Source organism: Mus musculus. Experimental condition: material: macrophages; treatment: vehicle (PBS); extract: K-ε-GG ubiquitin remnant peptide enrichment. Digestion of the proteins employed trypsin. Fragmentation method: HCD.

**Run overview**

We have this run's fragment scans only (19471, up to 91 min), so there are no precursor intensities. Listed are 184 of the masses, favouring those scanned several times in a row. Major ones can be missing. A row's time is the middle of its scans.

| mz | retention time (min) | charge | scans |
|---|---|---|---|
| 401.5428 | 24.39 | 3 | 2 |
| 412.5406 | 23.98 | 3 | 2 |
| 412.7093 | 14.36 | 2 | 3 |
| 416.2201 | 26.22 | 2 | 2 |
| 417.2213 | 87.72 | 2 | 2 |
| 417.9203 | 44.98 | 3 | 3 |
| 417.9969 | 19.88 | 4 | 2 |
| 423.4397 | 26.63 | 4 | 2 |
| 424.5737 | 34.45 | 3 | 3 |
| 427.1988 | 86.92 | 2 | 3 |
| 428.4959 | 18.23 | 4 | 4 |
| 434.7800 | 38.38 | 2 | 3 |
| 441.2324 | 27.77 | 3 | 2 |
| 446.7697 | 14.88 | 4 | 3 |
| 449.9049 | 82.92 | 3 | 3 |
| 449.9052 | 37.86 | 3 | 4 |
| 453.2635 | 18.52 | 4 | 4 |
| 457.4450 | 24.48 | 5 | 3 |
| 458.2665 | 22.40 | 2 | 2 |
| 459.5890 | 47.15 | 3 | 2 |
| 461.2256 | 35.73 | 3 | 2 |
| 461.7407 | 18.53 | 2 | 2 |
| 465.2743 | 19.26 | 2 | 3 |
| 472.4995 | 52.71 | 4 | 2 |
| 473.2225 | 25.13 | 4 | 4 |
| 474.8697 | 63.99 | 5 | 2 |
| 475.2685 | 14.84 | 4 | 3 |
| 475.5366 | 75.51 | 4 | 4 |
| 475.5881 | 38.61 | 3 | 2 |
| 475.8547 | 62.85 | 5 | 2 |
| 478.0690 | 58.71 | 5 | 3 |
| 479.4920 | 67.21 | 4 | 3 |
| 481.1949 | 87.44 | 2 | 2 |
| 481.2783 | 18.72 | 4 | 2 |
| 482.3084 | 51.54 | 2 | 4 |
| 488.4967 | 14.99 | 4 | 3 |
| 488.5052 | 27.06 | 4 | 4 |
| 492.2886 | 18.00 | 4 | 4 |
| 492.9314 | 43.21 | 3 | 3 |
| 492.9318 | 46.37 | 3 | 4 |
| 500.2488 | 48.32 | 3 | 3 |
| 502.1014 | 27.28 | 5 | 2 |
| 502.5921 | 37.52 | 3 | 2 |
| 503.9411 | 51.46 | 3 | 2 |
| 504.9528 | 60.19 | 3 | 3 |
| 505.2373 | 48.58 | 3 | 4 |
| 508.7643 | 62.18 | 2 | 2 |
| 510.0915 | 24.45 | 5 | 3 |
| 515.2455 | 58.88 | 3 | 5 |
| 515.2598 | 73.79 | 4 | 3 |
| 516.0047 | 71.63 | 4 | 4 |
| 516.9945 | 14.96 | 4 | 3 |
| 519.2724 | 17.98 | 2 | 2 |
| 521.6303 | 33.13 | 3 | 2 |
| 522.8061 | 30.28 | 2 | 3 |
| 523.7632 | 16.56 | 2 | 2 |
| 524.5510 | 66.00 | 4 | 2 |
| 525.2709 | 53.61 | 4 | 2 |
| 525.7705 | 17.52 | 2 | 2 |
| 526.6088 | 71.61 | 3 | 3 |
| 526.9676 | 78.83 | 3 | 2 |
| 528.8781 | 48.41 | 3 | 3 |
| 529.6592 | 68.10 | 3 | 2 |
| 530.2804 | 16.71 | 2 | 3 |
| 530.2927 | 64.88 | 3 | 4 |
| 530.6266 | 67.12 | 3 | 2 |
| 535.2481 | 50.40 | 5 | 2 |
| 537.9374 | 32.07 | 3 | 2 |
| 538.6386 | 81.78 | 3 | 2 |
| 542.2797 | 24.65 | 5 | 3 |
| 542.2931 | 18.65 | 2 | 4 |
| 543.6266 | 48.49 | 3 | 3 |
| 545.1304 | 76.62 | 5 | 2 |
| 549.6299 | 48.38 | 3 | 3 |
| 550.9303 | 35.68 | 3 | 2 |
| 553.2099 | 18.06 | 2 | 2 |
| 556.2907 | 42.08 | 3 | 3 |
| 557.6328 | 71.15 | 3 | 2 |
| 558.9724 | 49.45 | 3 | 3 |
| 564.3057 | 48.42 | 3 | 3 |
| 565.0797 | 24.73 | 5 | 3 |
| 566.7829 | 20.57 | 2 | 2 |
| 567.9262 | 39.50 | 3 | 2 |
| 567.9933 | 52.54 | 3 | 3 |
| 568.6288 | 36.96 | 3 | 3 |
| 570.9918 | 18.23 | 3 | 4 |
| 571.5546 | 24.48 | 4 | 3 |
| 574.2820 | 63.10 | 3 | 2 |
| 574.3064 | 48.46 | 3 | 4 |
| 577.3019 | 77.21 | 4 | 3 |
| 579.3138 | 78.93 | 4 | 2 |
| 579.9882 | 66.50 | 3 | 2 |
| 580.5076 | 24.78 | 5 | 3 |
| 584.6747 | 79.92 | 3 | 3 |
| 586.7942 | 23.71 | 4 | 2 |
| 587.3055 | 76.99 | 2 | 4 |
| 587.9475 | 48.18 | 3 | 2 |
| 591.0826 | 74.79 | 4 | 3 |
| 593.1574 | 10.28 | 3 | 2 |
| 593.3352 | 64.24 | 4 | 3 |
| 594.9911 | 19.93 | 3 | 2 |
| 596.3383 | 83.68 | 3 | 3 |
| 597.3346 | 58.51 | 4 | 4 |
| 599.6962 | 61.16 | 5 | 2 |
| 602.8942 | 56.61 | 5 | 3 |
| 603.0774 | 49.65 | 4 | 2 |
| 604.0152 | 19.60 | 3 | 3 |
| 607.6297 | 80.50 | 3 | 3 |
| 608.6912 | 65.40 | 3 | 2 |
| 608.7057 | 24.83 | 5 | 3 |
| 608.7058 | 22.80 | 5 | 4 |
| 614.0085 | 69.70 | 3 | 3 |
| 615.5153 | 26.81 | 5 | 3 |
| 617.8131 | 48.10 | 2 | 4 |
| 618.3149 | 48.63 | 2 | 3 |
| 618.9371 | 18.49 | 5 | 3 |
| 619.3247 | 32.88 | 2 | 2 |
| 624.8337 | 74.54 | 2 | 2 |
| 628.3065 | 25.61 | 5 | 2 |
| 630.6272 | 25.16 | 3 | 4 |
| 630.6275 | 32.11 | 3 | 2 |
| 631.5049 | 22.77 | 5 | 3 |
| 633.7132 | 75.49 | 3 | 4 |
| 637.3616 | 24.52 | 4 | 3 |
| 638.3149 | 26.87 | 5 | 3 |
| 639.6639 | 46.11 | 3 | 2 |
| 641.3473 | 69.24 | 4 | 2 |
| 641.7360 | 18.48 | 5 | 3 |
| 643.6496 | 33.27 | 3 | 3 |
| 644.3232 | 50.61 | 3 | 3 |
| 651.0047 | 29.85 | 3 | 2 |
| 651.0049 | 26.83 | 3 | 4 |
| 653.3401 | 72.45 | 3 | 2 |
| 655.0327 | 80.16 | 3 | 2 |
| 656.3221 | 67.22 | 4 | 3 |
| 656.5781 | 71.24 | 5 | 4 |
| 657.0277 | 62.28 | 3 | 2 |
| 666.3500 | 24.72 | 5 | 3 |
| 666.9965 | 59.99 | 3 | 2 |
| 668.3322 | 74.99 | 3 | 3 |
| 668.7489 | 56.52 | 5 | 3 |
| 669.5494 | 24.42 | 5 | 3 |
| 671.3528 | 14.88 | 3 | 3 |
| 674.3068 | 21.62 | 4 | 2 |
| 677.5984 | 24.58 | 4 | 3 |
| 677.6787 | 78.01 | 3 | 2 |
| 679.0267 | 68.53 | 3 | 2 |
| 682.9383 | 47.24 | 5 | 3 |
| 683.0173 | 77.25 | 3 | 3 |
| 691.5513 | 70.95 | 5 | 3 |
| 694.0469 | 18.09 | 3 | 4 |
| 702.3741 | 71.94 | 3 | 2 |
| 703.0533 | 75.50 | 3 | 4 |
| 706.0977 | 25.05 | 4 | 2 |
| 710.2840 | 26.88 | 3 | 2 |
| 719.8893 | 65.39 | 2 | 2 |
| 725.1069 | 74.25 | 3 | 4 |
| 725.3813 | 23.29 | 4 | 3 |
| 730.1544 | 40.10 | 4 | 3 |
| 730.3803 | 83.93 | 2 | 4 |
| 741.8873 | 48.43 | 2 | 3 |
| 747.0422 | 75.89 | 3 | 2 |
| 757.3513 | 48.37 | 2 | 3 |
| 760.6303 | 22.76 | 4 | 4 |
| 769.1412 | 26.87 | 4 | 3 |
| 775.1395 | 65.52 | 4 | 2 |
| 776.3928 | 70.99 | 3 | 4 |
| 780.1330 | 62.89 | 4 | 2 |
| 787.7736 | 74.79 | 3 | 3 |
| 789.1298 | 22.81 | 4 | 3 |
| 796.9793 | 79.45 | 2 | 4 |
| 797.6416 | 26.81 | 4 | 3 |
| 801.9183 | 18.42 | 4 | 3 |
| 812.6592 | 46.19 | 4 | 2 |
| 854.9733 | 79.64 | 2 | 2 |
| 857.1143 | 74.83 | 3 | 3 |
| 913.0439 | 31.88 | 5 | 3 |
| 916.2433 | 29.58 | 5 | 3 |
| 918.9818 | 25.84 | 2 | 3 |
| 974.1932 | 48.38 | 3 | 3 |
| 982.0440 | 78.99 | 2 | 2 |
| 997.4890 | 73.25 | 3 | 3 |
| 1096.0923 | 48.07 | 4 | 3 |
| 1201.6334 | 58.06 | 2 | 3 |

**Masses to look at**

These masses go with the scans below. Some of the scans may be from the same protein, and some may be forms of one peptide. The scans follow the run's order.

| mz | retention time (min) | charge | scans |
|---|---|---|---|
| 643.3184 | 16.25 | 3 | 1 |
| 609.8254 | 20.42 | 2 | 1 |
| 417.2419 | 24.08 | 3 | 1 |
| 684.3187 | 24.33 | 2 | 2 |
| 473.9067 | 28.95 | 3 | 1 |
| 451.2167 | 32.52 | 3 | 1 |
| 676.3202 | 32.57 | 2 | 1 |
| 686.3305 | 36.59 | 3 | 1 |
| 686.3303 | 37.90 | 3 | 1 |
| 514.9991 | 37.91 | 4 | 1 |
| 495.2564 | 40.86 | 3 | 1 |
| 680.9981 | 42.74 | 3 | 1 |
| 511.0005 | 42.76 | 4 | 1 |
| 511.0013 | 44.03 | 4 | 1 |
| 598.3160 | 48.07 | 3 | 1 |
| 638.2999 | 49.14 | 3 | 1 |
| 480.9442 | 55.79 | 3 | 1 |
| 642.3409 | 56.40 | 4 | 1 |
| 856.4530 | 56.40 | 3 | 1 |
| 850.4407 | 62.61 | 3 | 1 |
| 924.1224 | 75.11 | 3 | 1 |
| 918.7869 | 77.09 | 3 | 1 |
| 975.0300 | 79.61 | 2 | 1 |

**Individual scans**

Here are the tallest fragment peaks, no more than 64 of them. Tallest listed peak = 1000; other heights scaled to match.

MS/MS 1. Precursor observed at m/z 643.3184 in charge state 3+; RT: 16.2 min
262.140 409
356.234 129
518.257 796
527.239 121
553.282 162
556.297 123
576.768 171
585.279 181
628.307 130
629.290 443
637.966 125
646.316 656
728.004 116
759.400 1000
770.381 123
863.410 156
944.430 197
Peaks accounted for:
262.140  y(2)
518.257  y(5)
527.239  b(4)
556.297  y(9)-H2O++
576.768  b(9)-NH3++
585.279  b(9)++
628.307  y(6)-H2O
629.290  y(6)-NH3
646.316  y(6)
759.400  y(7)
863.410  b(8)-CH4SO
Best candidate: KNM[Oxidation]HSANQK[GG]IQGAQDK
Confidence: 85%
Source protein: Perilipin-2 (Plin2, P43883)

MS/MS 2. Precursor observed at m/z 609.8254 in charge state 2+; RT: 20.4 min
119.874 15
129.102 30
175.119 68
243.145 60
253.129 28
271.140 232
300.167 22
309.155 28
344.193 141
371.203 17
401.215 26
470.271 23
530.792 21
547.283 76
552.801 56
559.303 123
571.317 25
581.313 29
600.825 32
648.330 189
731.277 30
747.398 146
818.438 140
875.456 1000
Peaks accounted for:
175.119  y(1)
300.167  internal-K[GG]G
344.193  b(2)
371.203  internal-K[GG]GA
401.215  b(3)
470.271  internal-K[GG]GAV
547.283  y(5)
559.303  y(10)++
571.317  b(5)
600.825  p-H2O++
648.330  y(6)
747.398  y(7)
818.438  y(8)
875.456  y(9)
Best candidate: TK[GG]GAVTGSVER
Confidence: 99%
Source protein: Perilipin-2 (Plin2, P43883)

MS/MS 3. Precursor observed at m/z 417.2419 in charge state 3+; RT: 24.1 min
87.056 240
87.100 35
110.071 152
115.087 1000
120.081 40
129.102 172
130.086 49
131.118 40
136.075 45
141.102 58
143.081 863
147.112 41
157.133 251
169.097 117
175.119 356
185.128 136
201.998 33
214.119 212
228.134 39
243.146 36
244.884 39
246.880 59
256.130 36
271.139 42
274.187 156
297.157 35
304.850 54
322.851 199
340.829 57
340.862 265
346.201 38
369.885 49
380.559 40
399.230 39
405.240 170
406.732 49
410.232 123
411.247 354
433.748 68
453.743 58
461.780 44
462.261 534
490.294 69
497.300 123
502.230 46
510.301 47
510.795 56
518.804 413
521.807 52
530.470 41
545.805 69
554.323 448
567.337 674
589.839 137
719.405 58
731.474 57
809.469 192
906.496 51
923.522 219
Peaks accounted for:
87.056  immonium N
110.071  immonium H
115.087  a(2)
143.081  b(2)
157.133  internal-AL-CO
175.119  y(1)
185.128  internal-AL
214.119  b(3)
228.134  internal-LN
274.187  y(2)
369.885  y(9)+++
405.240  y(6)++
411.247  y(3)
453.743  y(7)-NH3++
462.261  y(7)++
518.804  y(8)++
545.805  y(9)-NH3++
554.323  y(9)++
567.337  y(5)
589.839  y(10)++
809.469  y(6)
906.496  y(7)-NH3
923.522  y(7)
Best candidate: AAALNK[GG]GVHVR
Confidence: 99%
Source protein: 5'-3' exonuclease PLD4 (Pld4, Q8BG07)

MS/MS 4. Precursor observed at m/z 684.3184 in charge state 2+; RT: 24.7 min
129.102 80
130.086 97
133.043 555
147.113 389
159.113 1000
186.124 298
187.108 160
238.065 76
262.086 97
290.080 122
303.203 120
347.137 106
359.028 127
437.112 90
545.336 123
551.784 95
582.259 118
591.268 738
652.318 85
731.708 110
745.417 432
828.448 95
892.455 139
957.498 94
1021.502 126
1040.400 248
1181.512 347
Peaks accounted for:
129.102  y(1)-H2O
130.086  y(1)-NH3
133.043  immonium C(cam)
147.113  y(1)
159.113  a(2)
187.108  b(2)
262.086  internal-C[Carbamidomethyl]E-CO
290.080  internal-C[Carbamidomethyl]E
303.203  y(3)
347.137  b(3)
437.112  internal-C[Carbamidomethyl]EM[Oxidation]
545.336  y(4)
582.259  y(9)-H2O++
591.268  y(9)++
652.318  p-CH4SO++
745.417  y(6)
892.455  y(7)
957.498  y(8)-CH4SO
1021.502  y(8)
1181.512  y(9)
Best candidate: SVC[Carbamidomethyl]EM[Oxidation]AEK[GG]GVK
Confidence: 99%
Source protein: Perilipin-2 (Plin2, P43883)

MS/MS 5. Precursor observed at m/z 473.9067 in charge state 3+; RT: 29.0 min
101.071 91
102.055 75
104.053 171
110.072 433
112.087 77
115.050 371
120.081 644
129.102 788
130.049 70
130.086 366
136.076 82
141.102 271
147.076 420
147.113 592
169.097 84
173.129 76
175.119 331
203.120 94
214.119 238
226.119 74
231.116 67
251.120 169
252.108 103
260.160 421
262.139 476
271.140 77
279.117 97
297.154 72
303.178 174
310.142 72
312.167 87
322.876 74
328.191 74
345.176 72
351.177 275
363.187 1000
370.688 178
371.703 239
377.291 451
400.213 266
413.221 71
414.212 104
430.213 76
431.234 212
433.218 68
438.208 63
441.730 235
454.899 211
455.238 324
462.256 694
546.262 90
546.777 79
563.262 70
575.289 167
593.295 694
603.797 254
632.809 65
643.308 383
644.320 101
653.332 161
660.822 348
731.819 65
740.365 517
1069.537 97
Peaks accounted for:
104.053  immonium M
110.072  immonium H
120.081  immonium F
129.102  y(1)-H2O
130.086  y(1)-NH3
147.113  y(1)
203.120  internal-MV-CO
214.119  b(2)
231.116  internal-MV
251.120  internal-FM-CO
252.108  internal-NH
262.139  y(2)
279.117  internal-FM
297.154  y(5)++
345.176  y(3)-H2O
351.177  b(3)
363.187  y(3)
370.688  y(6)++
414.212  b(6)++
438.208  b(4)
462.256  y(4)
575.289  y(5)-H2O
593.295  y(5)
603.797  y(9)++
660.822  y(10)++
740.365  y(6)
1069.537  y(8)
Best candidate: VNHSK[GG]FMVTDK
Confidence: 99%
Source protein: 5'-3' exonuclease PLD4 (Pld4, Q8BG07)

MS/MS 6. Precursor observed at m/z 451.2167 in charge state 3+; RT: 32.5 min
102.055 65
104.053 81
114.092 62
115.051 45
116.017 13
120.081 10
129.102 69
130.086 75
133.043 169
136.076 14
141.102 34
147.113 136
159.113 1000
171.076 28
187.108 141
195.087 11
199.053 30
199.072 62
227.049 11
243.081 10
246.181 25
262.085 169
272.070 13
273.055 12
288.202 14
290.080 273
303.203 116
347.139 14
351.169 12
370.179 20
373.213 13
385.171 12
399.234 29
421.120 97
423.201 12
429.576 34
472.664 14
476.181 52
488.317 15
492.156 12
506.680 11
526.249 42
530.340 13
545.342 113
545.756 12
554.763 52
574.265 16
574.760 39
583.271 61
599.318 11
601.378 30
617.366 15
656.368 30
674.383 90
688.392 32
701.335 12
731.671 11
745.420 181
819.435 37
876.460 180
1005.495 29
Against scan 4, this peptide measures about 15.99 Da lighter. Shared peaks include scan 4's b(2), b(3), y(1), y(3), y(4) and y(6). Shifted by that mass, divided by the ion's charge: that scan's y(7) to 876.460, y(8) to 1005.495, y(9)++ to 583.271.
Peaks accounted for:
102.055  immonium E
104.053  immonium M
129.102  y(1)-H2O
130.086  y(1)-NH3
133.043  immonium C(cam)
147.113  y(1)
159.113  a(2)
187.108  b(2)
246.181  y(2)
262.085  internal-C[Carbamidomethyl]E-CO
272.070  internal-C[Carbamidomethyl]E-H2O
290.080  internal-C[Carbamidomethyl]E
303.203  y(3)
347.139  b(3)
373.213  y(6)++
399.234  internal-K[GG]GV
421.120  internal-C[Carbamidomethyl]EM
476.181  b(4)
492.156  internal-C[Carbamidomethyl]EMA
545.342  y(4)
574.265  y(9)-H2O++
574.760  y(9)-NH3++
583.271  y(9)++
656.368  y(5)-H2O
674.383  y(5)
745.420  y(6)
876.460  y(7)
1005.495  y(8)
Best candidate: SVC[Carbamidomethyl]EMAEK[GG]GVK
Confidence: 99%
Source protein: Perilipin-2 (Plin2, P43883)

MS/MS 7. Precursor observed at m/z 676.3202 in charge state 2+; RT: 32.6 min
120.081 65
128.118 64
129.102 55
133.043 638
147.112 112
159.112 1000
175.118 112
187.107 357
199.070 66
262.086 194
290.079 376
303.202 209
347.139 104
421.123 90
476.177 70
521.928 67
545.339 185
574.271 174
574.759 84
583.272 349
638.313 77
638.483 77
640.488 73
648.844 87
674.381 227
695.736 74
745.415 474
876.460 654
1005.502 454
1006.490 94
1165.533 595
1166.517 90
Same neutral mass as scan 6, in a different charge state and at about the same time. Recurring here: scan 6's y(1), y(3), y(4), y(5), y(6), y(7), y(8) and y(9)++.
Peaks accounted for:
129.102  y(1)-H2O
133.043  immonium C(cam)
147.112  y(1)
159.112  a(2)
187.107  b(2)
262.086  internal-C[Carbamidomethyl]E-CO
290.079  internal-C[Carbamidomethyl]E
303.202  y(3)
347.139  b(3)
421.123  internal-C[Carbamidomethyl]EM
476.177  b(4)
545.339  y(4)
574.759  y(9)-NH3++
583.272  y(9)++
674.381  y(5)
745.415  y(6)
876.460  y(7)
1005.502  y(8)
1165.533  y(9)
Best candidate: SVC[Carbamidomethyl]EMAEK[GG]GVK
Confidence: 99%
Source protein: Perilipin-2 (Plin2, P43883)

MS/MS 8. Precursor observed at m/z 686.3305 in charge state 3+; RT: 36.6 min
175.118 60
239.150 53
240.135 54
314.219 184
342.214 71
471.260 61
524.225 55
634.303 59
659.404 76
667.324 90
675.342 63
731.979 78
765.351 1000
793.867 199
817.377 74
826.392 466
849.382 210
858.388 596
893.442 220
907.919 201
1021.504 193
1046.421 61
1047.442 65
Peaks accounted for:
175.118  y(1)
314.219  a(2)
342.214  b(2)
471.260  b(3)
634.303  y(10)++
675.342  b(5)
765.351  y(6)
793.867  y(13)++
826.392  y(14)-CH4SO++
849.382  y(14)-H2O++
858.388  y(14)++
893.442  y(7)
907.919  y(15)++
1021.504  y(8)
Best candidate: K[GG]VEGFDM[Oxidation]VQKPSNYER
Confidence: 99%
Source protein: Perilipin-2 (Plin2, P43883)

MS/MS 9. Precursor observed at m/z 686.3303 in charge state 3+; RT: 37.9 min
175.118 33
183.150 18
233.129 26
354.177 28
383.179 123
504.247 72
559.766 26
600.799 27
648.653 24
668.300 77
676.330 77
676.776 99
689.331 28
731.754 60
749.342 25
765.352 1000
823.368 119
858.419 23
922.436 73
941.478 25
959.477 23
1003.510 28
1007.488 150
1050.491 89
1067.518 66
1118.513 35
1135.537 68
Peaks accounted for:
175.118  y(1)
383.179  y(6)++
504.247  y(7)++
559.766  y(8)-NH3++
668.300  y(5)
676.330  b(6)
765.352  y(6)
823.368  b(7)
922.436  b(8)
1007.488  y(7)
1050.491  b(9)
1118.513  y(8)-NH3
1135.537  y(8)
Best candidate: KVEGFDM[Oxidation]VQK[GG]PSNYER
Confidence: 90%
Source protein: Perilipin-2 (Plin2, P43883)

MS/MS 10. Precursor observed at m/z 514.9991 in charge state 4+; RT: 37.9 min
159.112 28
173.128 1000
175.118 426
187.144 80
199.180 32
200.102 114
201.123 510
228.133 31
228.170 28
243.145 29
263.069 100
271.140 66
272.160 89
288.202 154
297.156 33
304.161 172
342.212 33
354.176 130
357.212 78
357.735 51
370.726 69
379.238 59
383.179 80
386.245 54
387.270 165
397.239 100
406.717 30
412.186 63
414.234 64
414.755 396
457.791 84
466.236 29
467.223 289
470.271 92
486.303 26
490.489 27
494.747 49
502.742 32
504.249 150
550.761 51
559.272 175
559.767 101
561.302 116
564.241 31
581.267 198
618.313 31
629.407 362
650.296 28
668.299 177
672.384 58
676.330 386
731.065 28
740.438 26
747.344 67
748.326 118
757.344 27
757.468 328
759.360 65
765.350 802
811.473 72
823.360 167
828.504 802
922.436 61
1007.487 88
Same neutral mass as scan 9, in a different charge state and at about the same time. The peaks in common include scan 9's b(7), b(8), y(1), y(5), y(6), y(6)++, y(7) and y(7)++.
Peaks accounted for:
175.118  y(1)
228.133  internal-VQ
228.170  b(2)
263.069  internal-DM[Oxidation]
304.161  y(2)
357.212  b(3)
383.179  y(6)++
412.186  b(7)++
414.234  b(4)
467.223  y(3)
470.271  internal-VQK[GG]
504.249  y(7)++
559.272  y(8)-H2O++
559.767  y(8)-NH3++
561.302  b(5)
564.241  y(4)-NH3
581.267  y(4)
668.299  y(5)
676.330  b(6)
747.344  y(6)-H2O
748.326  y(6)-NH3
765.350  y(6)
823.360  b(7)
922.436  b(8)
1007.487  y(7)
Best candidate: KVEGFDM[Oxidation]VQK[GG]PSNYER
Confidence: 99%
Source protein: Perilipin-2 (Plin2, P43883)

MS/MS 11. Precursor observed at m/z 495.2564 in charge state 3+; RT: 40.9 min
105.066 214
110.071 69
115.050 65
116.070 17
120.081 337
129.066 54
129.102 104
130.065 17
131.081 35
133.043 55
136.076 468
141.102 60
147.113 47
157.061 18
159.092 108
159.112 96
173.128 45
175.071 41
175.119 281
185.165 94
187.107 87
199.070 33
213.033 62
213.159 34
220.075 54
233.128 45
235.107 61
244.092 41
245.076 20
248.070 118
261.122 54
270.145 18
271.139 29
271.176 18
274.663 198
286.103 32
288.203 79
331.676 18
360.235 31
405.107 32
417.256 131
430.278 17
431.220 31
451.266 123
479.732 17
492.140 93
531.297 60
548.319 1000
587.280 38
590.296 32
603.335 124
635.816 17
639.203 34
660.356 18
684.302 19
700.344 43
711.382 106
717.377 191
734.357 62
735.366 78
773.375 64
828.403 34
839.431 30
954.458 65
Peaks accounted for:
136.076  immonium Y
159.112  a(2)
175.119  y(1)
187.107  b(2)
233.128  internal-YP-CO
244.092  internal-DQ
261.122  internal-YP
270.145  b(3)-H2O
271.176  y(2)-NH3
274.663  y(4)++
288.203  y(2)
451.266  y(3)
531.297  y(4)-NH3
548.319  y(4)
587.280  internal-TK[GG]DQ
590.296  y(8)-NH3++
711.382  y(5)
773.375  b(6)
954.458  y(7)
Best candidate: VSTK[GG]DQYPYLR
Confidence: 99%
Source protein: Perilipin-2 (Plin2, P43883)

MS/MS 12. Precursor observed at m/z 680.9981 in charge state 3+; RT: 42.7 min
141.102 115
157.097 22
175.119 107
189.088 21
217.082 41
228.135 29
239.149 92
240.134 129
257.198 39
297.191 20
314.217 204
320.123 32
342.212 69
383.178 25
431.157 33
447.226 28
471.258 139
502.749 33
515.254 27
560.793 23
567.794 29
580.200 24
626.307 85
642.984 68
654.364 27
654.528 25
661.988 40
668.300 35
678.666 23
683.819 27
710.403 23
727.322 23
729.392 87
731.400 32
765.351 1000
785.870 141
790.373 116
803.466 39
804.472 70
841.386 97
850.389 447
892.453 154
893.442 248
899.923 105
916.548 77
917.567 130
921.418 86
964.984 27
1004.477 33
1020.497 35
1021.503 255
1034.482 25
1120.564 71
Against scan 10, this peptide measures about 15.99 Da lighter. Recurring here: scan 10's y(1), y(5), y(6) and y(6)++.
Peaks accounted for:
175.119  y(1)
228.135  internal-VQ
314.217  a(2)
320.123  internal-GFD
342.212  b(2)
383.178  y(6)++
447.226  y(7)++
471.258  b(3)
502.749  y(8)-NH3++
560.793  y(9)++
626.307  y(10)++
668.300  y(5)
683.819  y(11)++
765.351  y(6)
785.870  y(13)++
790.373  b(6)
841.386  y(14)-H2O++
850.389  y(14)++
893.442  y(7)
899.923  y(15)++
921.418  b(7)
1004.477  y(8)-NH3
1020.497  b(8)
1021.503  y(8)
1120.564  y(9)
Best candidate: K[GG]VEGFDMVQKPSNYER
Confidence: 99%
Source protein: Perilipin-2 (Plin2, P43883)

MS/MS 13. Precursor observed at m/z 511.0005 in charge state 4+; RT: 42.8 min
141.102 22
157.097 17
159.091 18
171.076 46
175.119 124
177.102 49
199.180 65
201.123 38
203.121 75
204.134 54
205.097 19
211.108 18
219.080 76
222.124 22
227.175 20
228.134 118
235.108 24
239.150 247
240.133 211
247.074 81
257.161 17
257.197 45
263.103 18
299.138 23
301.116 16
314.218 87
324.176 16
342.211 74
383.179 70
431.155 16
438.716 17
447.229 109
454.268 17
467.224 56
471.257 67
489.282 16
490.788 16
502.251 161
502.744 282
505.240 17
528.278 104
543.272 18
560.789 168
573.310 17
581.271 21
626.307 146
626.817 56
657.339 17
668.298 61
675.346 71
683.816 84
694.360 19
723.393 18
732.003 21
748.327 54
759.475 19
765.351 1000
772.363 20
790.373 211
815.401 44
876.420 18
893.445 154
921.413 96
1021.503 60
The same neutral mass as scan 12, in a different charge state and at about the same time. Recurring here: that scan's y(6), y(6)++, y(7), y(7)++, y(8), y(9)++, y(10)++ and y(11)++.
Peaks accounted for:
175.119  y(1)
177.102  internal-GF-CO
205.097  internal-GF
219.080  internal-DM-CO
228.134  internal-VQ
235.108  internal-FD-CO
247.074  internal-DM
257.161  internal-QK
263.103  internal-FD
314.218  a(2)
342.211  b(2)
383.179  y(6)++
438.716  y(7)-NH3++
447.229  y(7)++
467.224  y(3)
471.257  b(3)
502.251  y(8)-H2O++
502.744  y(8)-NH3++
505.240  y(12)+++
528.278  b(4)
560.789  y(9)++
581.271  y(4)
626.307  y(10)++
657.339  b(5)-H2O
668.298  y(5)
675.346  b(5)
683.816  y(11)++
748.327  y(6)-NH3
765.351  y(6)
772.363  b(6)-H2O
790.373  b(6)
876.420  y(7)-NH3
893.445  y(7)
921.413  b(7)
1021.503  y(8)
Best candidate: K[GG]VEGFDMVQKPSNYER
Confidence: 99%
Source protein: Perilipin-2 (Plin2, P43883)

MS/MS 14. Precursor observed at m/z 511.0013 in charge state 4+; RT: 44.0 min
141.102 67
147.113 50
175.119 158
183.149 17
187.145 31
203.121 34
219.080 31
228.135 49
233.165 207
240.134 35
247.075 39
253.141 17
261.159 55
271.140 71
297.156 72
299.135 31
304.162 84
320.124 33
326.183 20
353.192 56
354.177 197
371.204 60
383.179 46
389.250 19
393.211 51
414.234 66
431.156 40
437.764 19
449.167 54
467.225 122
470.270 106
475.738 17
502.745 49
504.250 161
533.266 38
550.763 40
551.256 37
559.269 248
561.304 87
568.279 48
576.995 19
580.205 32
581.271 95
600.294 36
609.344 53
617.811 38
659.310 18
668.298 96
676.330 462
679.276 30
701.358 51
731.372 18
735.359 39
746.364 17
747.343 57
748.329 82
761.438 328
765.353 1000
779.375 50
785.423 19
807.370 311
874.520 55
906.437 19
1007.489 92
The same precursor as scan 13. A modification may sit on another residue here, which would move the fragments between the two sites. Shared peaks include that scan's y(1), y(3), y(4), y(5), y(6) and y(6)++.
Peaks accounted for:
175.119  y(1)
219.080  internal-DM-CO
228.135  internal-VQ
247.075  internal-DM
299.135  internal-PSN
304.162  y(2)
320.124  internal-GFD
371.204  internal-QK[GG]
383.179  y(6)++
414.234  b(4)
449.167  internal-EGFD
467.225  y(3)
470.270  internal-VQK[GG]
504.250  y(7)++
559.269  y(8)-H2O++
561.304  b(5)
568.279  y(8)++
581.271  y(4)
617.811  y(9)++
659.310  b(6)-NH3
668.298  y(5)
676.330  b(6)
747.343  y(6)-H2O
748.329  y(6)-NH3
765.353  y(6)
779.375  b(13)-NH3++
807.370  b(7)
906.437  b(8)
1007.489  y(7)
Best candidate: KVEGFDMVQK[GG]PSNYER
Confidence: 99%
Source protein: Perilipin-2 (Plin2, P43883)

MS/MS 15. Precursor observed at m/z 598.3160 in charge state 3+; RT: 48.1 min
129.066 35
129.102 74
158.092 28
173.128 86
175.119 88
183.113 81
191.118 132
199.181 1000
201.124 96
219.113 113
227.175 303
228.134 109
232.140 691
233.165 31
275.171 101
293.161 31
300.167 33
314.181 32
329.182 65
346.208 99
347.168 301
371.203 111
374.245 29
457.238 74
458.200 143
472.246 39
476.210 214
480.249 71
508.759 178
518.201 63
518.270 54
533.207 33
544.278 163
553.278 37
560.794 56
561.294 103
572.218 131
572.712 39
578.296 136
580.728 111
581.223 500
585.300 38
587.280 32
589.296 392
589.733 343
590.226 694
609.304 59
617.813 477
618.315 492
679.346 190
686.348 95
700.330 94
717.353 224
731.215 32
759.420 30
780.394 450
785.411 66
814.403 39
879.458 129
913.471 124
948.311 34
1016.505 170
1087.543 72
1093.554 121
Peaks accounted for:
129.066  b(2)
129.102  y(1)-H2O
201.124  y(2)-NH3
228.134  b(3)
275.171  y(3)
329.182  b(4)
346.208  y(4)
457.238  b(6)
578.296  y(6)
679.346  y(7)
780.394  y(8)
814.403  b(8)
879.458  y(9)
913.471  b(9)
1093.554  y(11)
Best candidate: GAVTGAK[GG]DVVTTTMAGAK as its M+1 isotope
Confidence: 99%
Source protein: Perilipin-2 (Plin2, P43883)

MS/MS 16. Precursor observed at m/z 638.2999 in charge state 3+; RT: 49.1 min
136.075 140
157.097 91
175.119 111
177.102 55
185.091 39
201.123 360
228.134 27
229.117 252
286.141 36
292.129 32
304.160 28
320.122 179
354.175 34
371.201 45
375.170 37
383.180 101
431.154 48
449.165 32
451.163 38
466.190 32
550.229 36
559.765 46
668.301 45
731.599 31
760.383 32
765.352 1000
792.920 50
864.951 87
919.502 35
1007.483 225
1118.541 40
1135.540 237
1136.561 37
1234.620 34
Against scan 12, this peptide measures about 128.09 Da lighter. Recurring here: scan 12's y(1), y(5), y(6) and y(6)++.
Peaks accounted for:
136.075  immonium Y
157.097  internal-PS-CO
175.119  y(1)
185.091  internal-PS
201.123  a(2)
228.134  internal-VQ
229.117  b(2)
286.141  b(3)
304.160  y(2)
320.122  internal-GFD
371.201  internal-QK[GG]
383.180  y(6)++
449.165  internal-EGFD
451.163  internal-GFDM
559.765  y(8)-NH3++
668.301  y(5)
765.352  y(6)
1007.483  y(7)
1118.541  y(8)-NH3
1135.540  y(8)
1234.620  y(9)
Best candidate: VEGFDMVQK[GG]PSNYER
Confidence: 99%
Source protein: Perilipin-2 (Plin2, P43883)

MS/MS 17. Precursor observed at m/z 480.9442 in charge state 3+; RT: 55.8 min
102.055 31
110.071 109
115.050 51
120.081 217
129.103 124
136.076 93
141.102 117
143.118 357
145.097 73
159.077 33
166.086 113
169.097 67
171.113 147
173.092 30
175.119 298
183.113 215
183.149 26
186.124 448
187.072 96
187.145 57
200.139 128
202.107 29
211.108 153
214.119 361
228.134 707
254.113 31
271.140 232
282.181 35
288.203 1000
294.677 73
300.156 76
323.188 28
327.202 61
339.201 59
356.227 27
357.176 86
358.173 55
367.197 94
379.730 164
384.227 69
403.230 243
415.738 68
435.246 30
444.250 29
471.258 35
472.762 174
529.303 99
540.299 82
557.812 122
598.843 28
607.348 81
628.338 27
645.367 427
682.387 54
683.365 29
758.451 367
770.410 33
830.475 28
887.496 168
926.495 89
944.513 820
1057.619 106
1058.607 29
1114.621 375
Peaks accounted for:
102.055  immonium E
143.118  internal-GI-CO
159.077  internal-GE-CO
171.113  internal-GI
175.119  y(1)
186.124  internal-NV-CO
187.072  internal-GE
200.139  a(2)
211.108  b(2)-NH3
214.119  internal-NV
228.134  b(2)
271.140  internal-NVG
288.203  y(2)
300.156  internal-IGE
323.188  y(4)++
327.202  b(3)
356.227  a(4)
357.176  internal-GIGE
358.173  internal-K[GG]D
367.197  b(4)-NH3
379.730  y(5)++
384.227  b(4)
403.230  y(3)
435.246  y(6)-H2O++
444.250  y(6)++
471.258  internal-IK[GG]D
472.762  y(7)++
529.303  y(8)++
557.812  y(9)++
607.348  y(10)++
628.338  y(4)-NH3
645.367  y(4)
683.365  b(7)
758.451  y(5)
887.496  y(6)
944.513  y(7)
1114.621  y(9)
Best candidate: INVGIGEIK[GG]DIR
Confidence: 99%
Source protein: Protein wntless homolog (Wls, Q6DID7)

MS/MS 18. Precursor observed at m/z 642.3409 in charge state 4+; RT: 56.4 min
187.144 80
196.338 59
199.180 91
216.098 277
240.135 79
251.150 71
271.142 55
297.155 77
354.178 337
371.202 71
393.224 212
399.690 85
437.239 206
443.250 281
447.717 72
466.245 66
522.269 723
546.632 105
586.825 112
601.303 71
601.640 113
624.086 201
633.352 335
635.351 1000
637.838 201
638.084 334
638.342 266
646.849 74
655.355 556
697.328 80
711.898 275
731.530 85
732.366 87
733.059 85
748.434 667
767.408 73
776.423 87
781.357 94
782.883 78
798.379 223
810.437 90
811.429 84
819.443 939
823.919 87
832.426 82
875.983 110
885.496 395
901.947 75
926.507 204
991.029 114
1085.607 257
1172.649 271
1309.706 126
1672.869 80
Peaks accounted for:
216.098  internal-SQ
251.150  internal-LH
354.178  b(2)-NH3
371.202  b(2)
393.224  y(3)
399.690  b(6)-H2O++
437.239  y(11)+++
443.250  y(7)++
522.269  y(4)
546.632  y(14)+++
586.825  y(10)++
635.351  y(5)
637.838  p-H2O++++
638.084  p-NH3++++
646.849  y(11)-NH3++
655.355  y(11)++
697.328  b(5)-H2O
711.898  y(12)++
732.366  b(12)-H2O++
748.434  y(6)
767.408  y(13)-NH3++
782.883  b(13)-H2O++
798.379  b(6)-H2O
810.437  y(14)-H2O++
819.443  y(14)++
832.426  b(14)-H2O++
875.983  y(15)++
885.496  y(7)
926.507  y(16)++
991.029  y(17)++
1085.607  y(9)
1172.649  y(10)
1309.706  y(11)
Best candidate: QK[GG]SQETISQLHSTVHLIEFAR
Confidence: 99%
Source protein: Perilipin-2 (Plin2, P43883)

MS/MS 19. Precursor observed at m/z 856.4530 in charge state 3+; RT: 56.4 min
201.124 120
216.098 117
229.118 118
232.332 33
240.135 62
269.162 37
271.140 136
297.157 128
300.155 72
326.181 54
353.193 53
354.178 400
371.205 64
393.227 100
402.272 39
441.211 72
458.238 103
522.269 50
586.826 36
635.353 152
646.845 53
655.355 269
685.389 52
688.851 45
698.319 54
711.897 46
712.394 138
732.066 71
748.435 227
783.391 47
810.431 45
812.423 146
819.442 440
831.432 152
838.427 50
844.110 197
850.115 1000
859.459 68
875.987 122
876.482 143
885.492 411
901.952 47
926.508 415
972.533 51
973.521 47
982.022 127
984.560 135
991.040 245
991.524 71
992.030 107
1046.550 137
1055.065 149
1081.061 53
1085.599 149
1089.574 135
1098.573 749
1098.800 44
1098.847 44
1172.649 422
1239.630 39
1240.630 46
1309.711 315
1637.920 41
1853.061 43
Peaks accounted for:
201.124  internal-IS
216.098  internal-SQ
353.193  b(2)-H2O
354.178  b(2)-NH3
371.205  b(2)
393.227  y(3)
441.211  b(3)-NH3
458.238  b(3)
522.269  y(4)
586.826  y(10)++
635.353  y(5)
646.845  y(11)-NH3++
655.355  y(11)++
688.851  b(11)-H2O++
698.319  b(5)-NH3
711.897  y(12)++
712.394  y(12)++ M+1
748.435  y(6)
783.391  b(13)-NH3++
810.431  y(14)-H2O++
819.442  y(14)++
850.115  p-H2O+++
875.987  y(15)++
876.482  y(15)++ M+1
885.492  y(7)
926.508  y(16)++
982.022  y(17)-H2O++
984.560  y(8)
991.040  y(17)++
1046.550  y(18)-NH3++
1055.065  y(18)++
1085.599  y(9)
1089.574  y(19)-H2O++
1098.573  y(19)++
1172.649  y(10)
1239.630  b(10)-H2O
1240.630  b(10)-NH3
1309.711  y(11)
Best candidate: QK[GG]SQETISQLHSTVHLIEFAR as its M+1 isotope
Confidence: 99%
Source protein: Perilipin-2 (Plin2, P43883)

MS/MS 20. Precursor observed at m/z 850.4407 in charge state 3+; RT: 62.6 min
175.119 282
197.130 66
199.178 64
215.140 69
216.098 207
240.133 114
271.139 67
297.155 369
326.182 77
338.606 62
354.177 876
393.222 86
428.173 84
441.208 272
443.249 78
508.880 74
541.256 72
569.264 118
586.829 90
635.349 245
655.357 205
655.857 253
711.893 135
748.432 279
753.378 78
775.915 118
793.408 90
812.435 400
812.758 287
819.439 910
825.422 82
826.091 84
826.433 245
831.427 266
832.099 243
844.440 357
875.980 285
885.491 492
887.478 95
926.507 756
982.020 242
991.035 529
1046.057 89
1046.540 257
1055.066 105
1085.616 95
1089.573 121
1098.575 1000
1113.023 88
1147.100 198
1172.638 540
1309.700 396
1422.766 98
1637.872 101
Relative to scan 18, the neutral mass is about 17.03 Da lighter. Shared peaks include that scan's y(10)++, y(11), y(11)++, y(12)++, y(14)++, y(15)++, y(16)++ and y(17)++. Moved by the same mass: scan 18's b(2) to 354.177.
Peaks accounted for:
175.119  y(1)
197.130  internal-TI-H2O
215.140  internal-TI
216.098  internal-SQ
326.182  a(2)
354.177  b(2)
393.222  y(3)
441.208  b(3)
443.249  y(7)++
569.264  b(4)
586.829  y(10)++
635.349  y(5)
655.357  y(11)++
655.857  y(11)++ M+1
711.893  y(12)++
748.432  y(6)
775.915  y(13)++
819.439  y(14)++
844.440  p-H2O+++
875.980  y(15)++
885.491  y(7)
926.507  y(16)++
982.020  y(17)-H2O++
991.035  y(17)++
1046.057  y(18)-H2O++
1046.540  y(18)-NH3++
1055.066  y(18)++
1085.616  y(9)
1089.573  y(19)-H2O++
1098.575  y(19)++
1172.638  y(10)
1309.700  y(11)
1422.766  y(12)
1637.872  y(14)
Best candidate: [Gln->pyro-Glu]-QK[GG]SQETISQLHSTVHLIEFAR
Confidence: 99%
Source protein: Perilipin-2 (Plin2, P43883)

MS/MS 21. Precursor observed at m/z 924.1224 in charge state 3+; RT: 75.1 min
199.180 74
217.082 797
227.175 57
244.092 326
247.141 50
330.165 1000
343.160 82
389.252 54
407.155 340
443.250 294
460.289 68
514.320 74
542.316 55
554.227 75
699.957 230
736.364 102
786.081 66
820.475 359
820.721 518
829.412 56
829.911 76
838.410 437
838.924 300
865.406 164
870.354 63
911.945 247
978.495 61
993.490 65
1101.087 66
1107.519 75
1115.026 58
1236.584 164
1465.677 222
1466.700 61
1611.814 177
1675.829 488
Peaks accounted for:
199.180  internal-LL-CO
217.082  b(2)
227.175  internal-LL
244.092  internal-DQ
330.165  b(3)
343.160  internal-VDQ
389.252  y(2)
407.155  internal-DQY
443.250  b(4)
460.289  y(3)
514.320  a(5)
542.316  b(5)
554.227  internal-DQYF
736.364  y(5)
829.412  y(13)-H2O++
829.911  y(13)-NH3++
838.410  y(13)++
865.406  y(6)
911.945  y(14)++
978.495  y(7)
993.490  y(15)++
1107.519  y(8)
1115.026  y(17)++
1236.584  y(9)
1465.677  y(11)
1611.814  y(13)-CH4SO
1675.829  y(13)
Best candidate: SELLVDQYFPLTQEELEM[Oxidation]EAK[GG]K
Confidence: 99%
Source protein: Perilipin-2 (Plin2, P43883)

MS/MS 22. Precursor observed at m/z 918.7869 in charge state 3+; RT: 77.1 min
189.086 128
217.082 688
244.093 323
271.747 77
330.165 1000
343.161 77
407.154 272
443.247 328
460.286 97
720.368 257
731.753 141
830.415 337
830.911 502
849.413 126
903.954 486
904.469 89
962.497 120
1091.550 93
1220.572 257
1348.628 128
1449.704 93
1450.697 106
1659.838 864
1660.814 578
Against scan 21, this peptide measures about 16.01 Da lighter. The peaks in common include scan 21's b(2), b(3), b(4) and y(3). Shifted by that mass: scan 21's y(5) to 720.368, y(6) to 849.413, y(7) to 962.497, y(9) to 1220.572, y(13) to 1659.838.
Peaks accounted for:
189.086  a(2)
217.082  b(2)
244.093  internal-DQ
330.165  b(3)
343.161  internal-VDQ
407.154  internal-DQY
443.247  b(4)
460.286  y(3)
720.368  y(5)
830.415  y(13)++
830.911  y(13)++ M+1
849.413  y(6)
903.954  y(14)++
962.497  y(7)
1091.550  y(8)
1220.572  y(9)
1348.628  y(10)
1449.704  y(11)
1450.697  y(11) M+1
1659.838  y(13)
Best candidate: SELLVDQYFPLTQEELEMEAK[GG]K
Confidence: 98%
Source protein: Perilipin-2 (Plin2, P43883)

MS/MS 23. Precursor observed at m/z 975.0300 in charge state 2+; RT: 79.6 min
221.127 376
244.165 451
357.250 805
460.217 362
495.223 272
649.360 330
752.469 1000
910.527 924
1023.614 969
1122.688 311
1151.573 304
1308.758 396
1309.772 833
Peaks accounted for:
221.127  a(2)
244.165  y(2)
357.250  y(3)
460.217  b(4)-H2O
752.469  y(7)
910.527  y(9)
1023.614  y(10)
1122.688  y(11)
1308.758  y(12)
Best candidate: TFQTYWVLGTPQAVLPK
Confidence: 90%
Source protein: 5'-3' exonuclease PLD4 (Pld4, Q8BG07)

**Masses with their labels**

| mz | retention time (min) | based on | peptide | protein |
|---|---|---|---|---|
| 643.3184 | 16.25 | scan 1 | KNM[Oxidation]HSANQK[GG]IQGAQDK | Plin2 |
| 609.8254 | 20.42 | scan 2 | TK[GG]GAVTGSVER | Plin2 |
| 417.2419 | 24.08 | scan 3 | AAALNK[GG]GVHVR | Pld4 |
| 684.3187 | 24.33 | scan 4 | SVC[Carbamidomethyl]EM[Oxidation]AEK[GG]GVK | Plin2 |
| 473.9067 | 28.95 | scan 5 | VNHSK[GG]FMVTDK | Pld4 |
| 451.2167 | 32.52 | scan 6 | SVC[Carbamidomethyl]EMAEK[GG]GVK | Plin2 |
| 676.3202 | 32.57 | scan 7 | SVC[Carbamidomethyl]EMAEK[GG]GVK | Plin2 |
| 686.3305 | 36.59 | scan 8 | K[GG]VEGFDM[Oxidation]VQKPSNYER | Plin2 |
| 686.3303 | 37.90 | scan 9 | KVEGFDM[Oxidation]VQK[GG]PSNYER | Plin2 |
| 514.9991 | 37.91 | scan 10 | KVEGFDM[Oxidation]VQK[GG]PSNYER | Plin2 |
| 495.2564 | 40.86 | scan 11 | VSTK[GG]DQYPYLR | Plin2 |
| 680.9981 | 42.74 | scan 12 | K[GG]VEGFDMVQKPSNYER | Plin2 |
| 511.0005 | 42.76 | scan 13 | K[GG]VEGFDMVQKPSNYER | Plin2 |
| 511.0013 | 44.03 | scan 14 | KVEGFDMVQK[GG]PSNYER | Plin2 |
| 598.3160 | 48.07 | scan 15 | GAVTGAK[GG]DVVTTTMAGAK as its M+1 isotope | Plin2 |
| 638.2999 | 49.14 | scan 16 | VEGFDMVQK[GG]PSNYER | Plin2 |
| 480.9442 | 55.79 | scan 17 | INVGIGEIK[GG]DIR | Wls |
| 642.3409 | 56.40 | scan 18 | QK[GG]SQETISQLHSTVHLIEFAR | Plin2 |
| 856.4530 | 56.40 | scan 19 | QK[GG]SQETISQLHSTVHLIEFAR as its M+1 isotope | Plin2 |
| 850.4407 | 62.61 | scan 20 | [Gln->pyro-Glu]-QK[GG]SQETISQLHSTVHLIEFAR | Plin2 |
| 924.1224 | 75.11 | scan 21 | SELLVDQYFPLTQEELEM[Oxidation]EAK[GG]K | Plin2 |
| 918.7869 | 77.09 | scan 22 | SELLVDQYFPLTQEELEMEAK[GG]K | Plin2 |
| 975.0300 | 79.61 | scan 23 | TFQTYWVLGTPQAVLPK | Pld4 |

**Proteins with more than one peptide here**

- Scans 1, 2, 4, 6, 7, 8, 9, 10, 11, 12, 13, 14, 15, 16, 18, 19, 20, 21 and 22: 9 peptides of Perilipin-2 (Plin2, P43883). These scans cover residues 34-55, 110-127, 141-151, 181-217 and 242-278 of its 425 residues.
- Scans 3, 5 and 23: 3 peptides of 5'-3' exonuclease PLD4 (Pld4, Q8BG07). These scans cover residues 258-274, 362-372 and 424-434 of its 503 residues.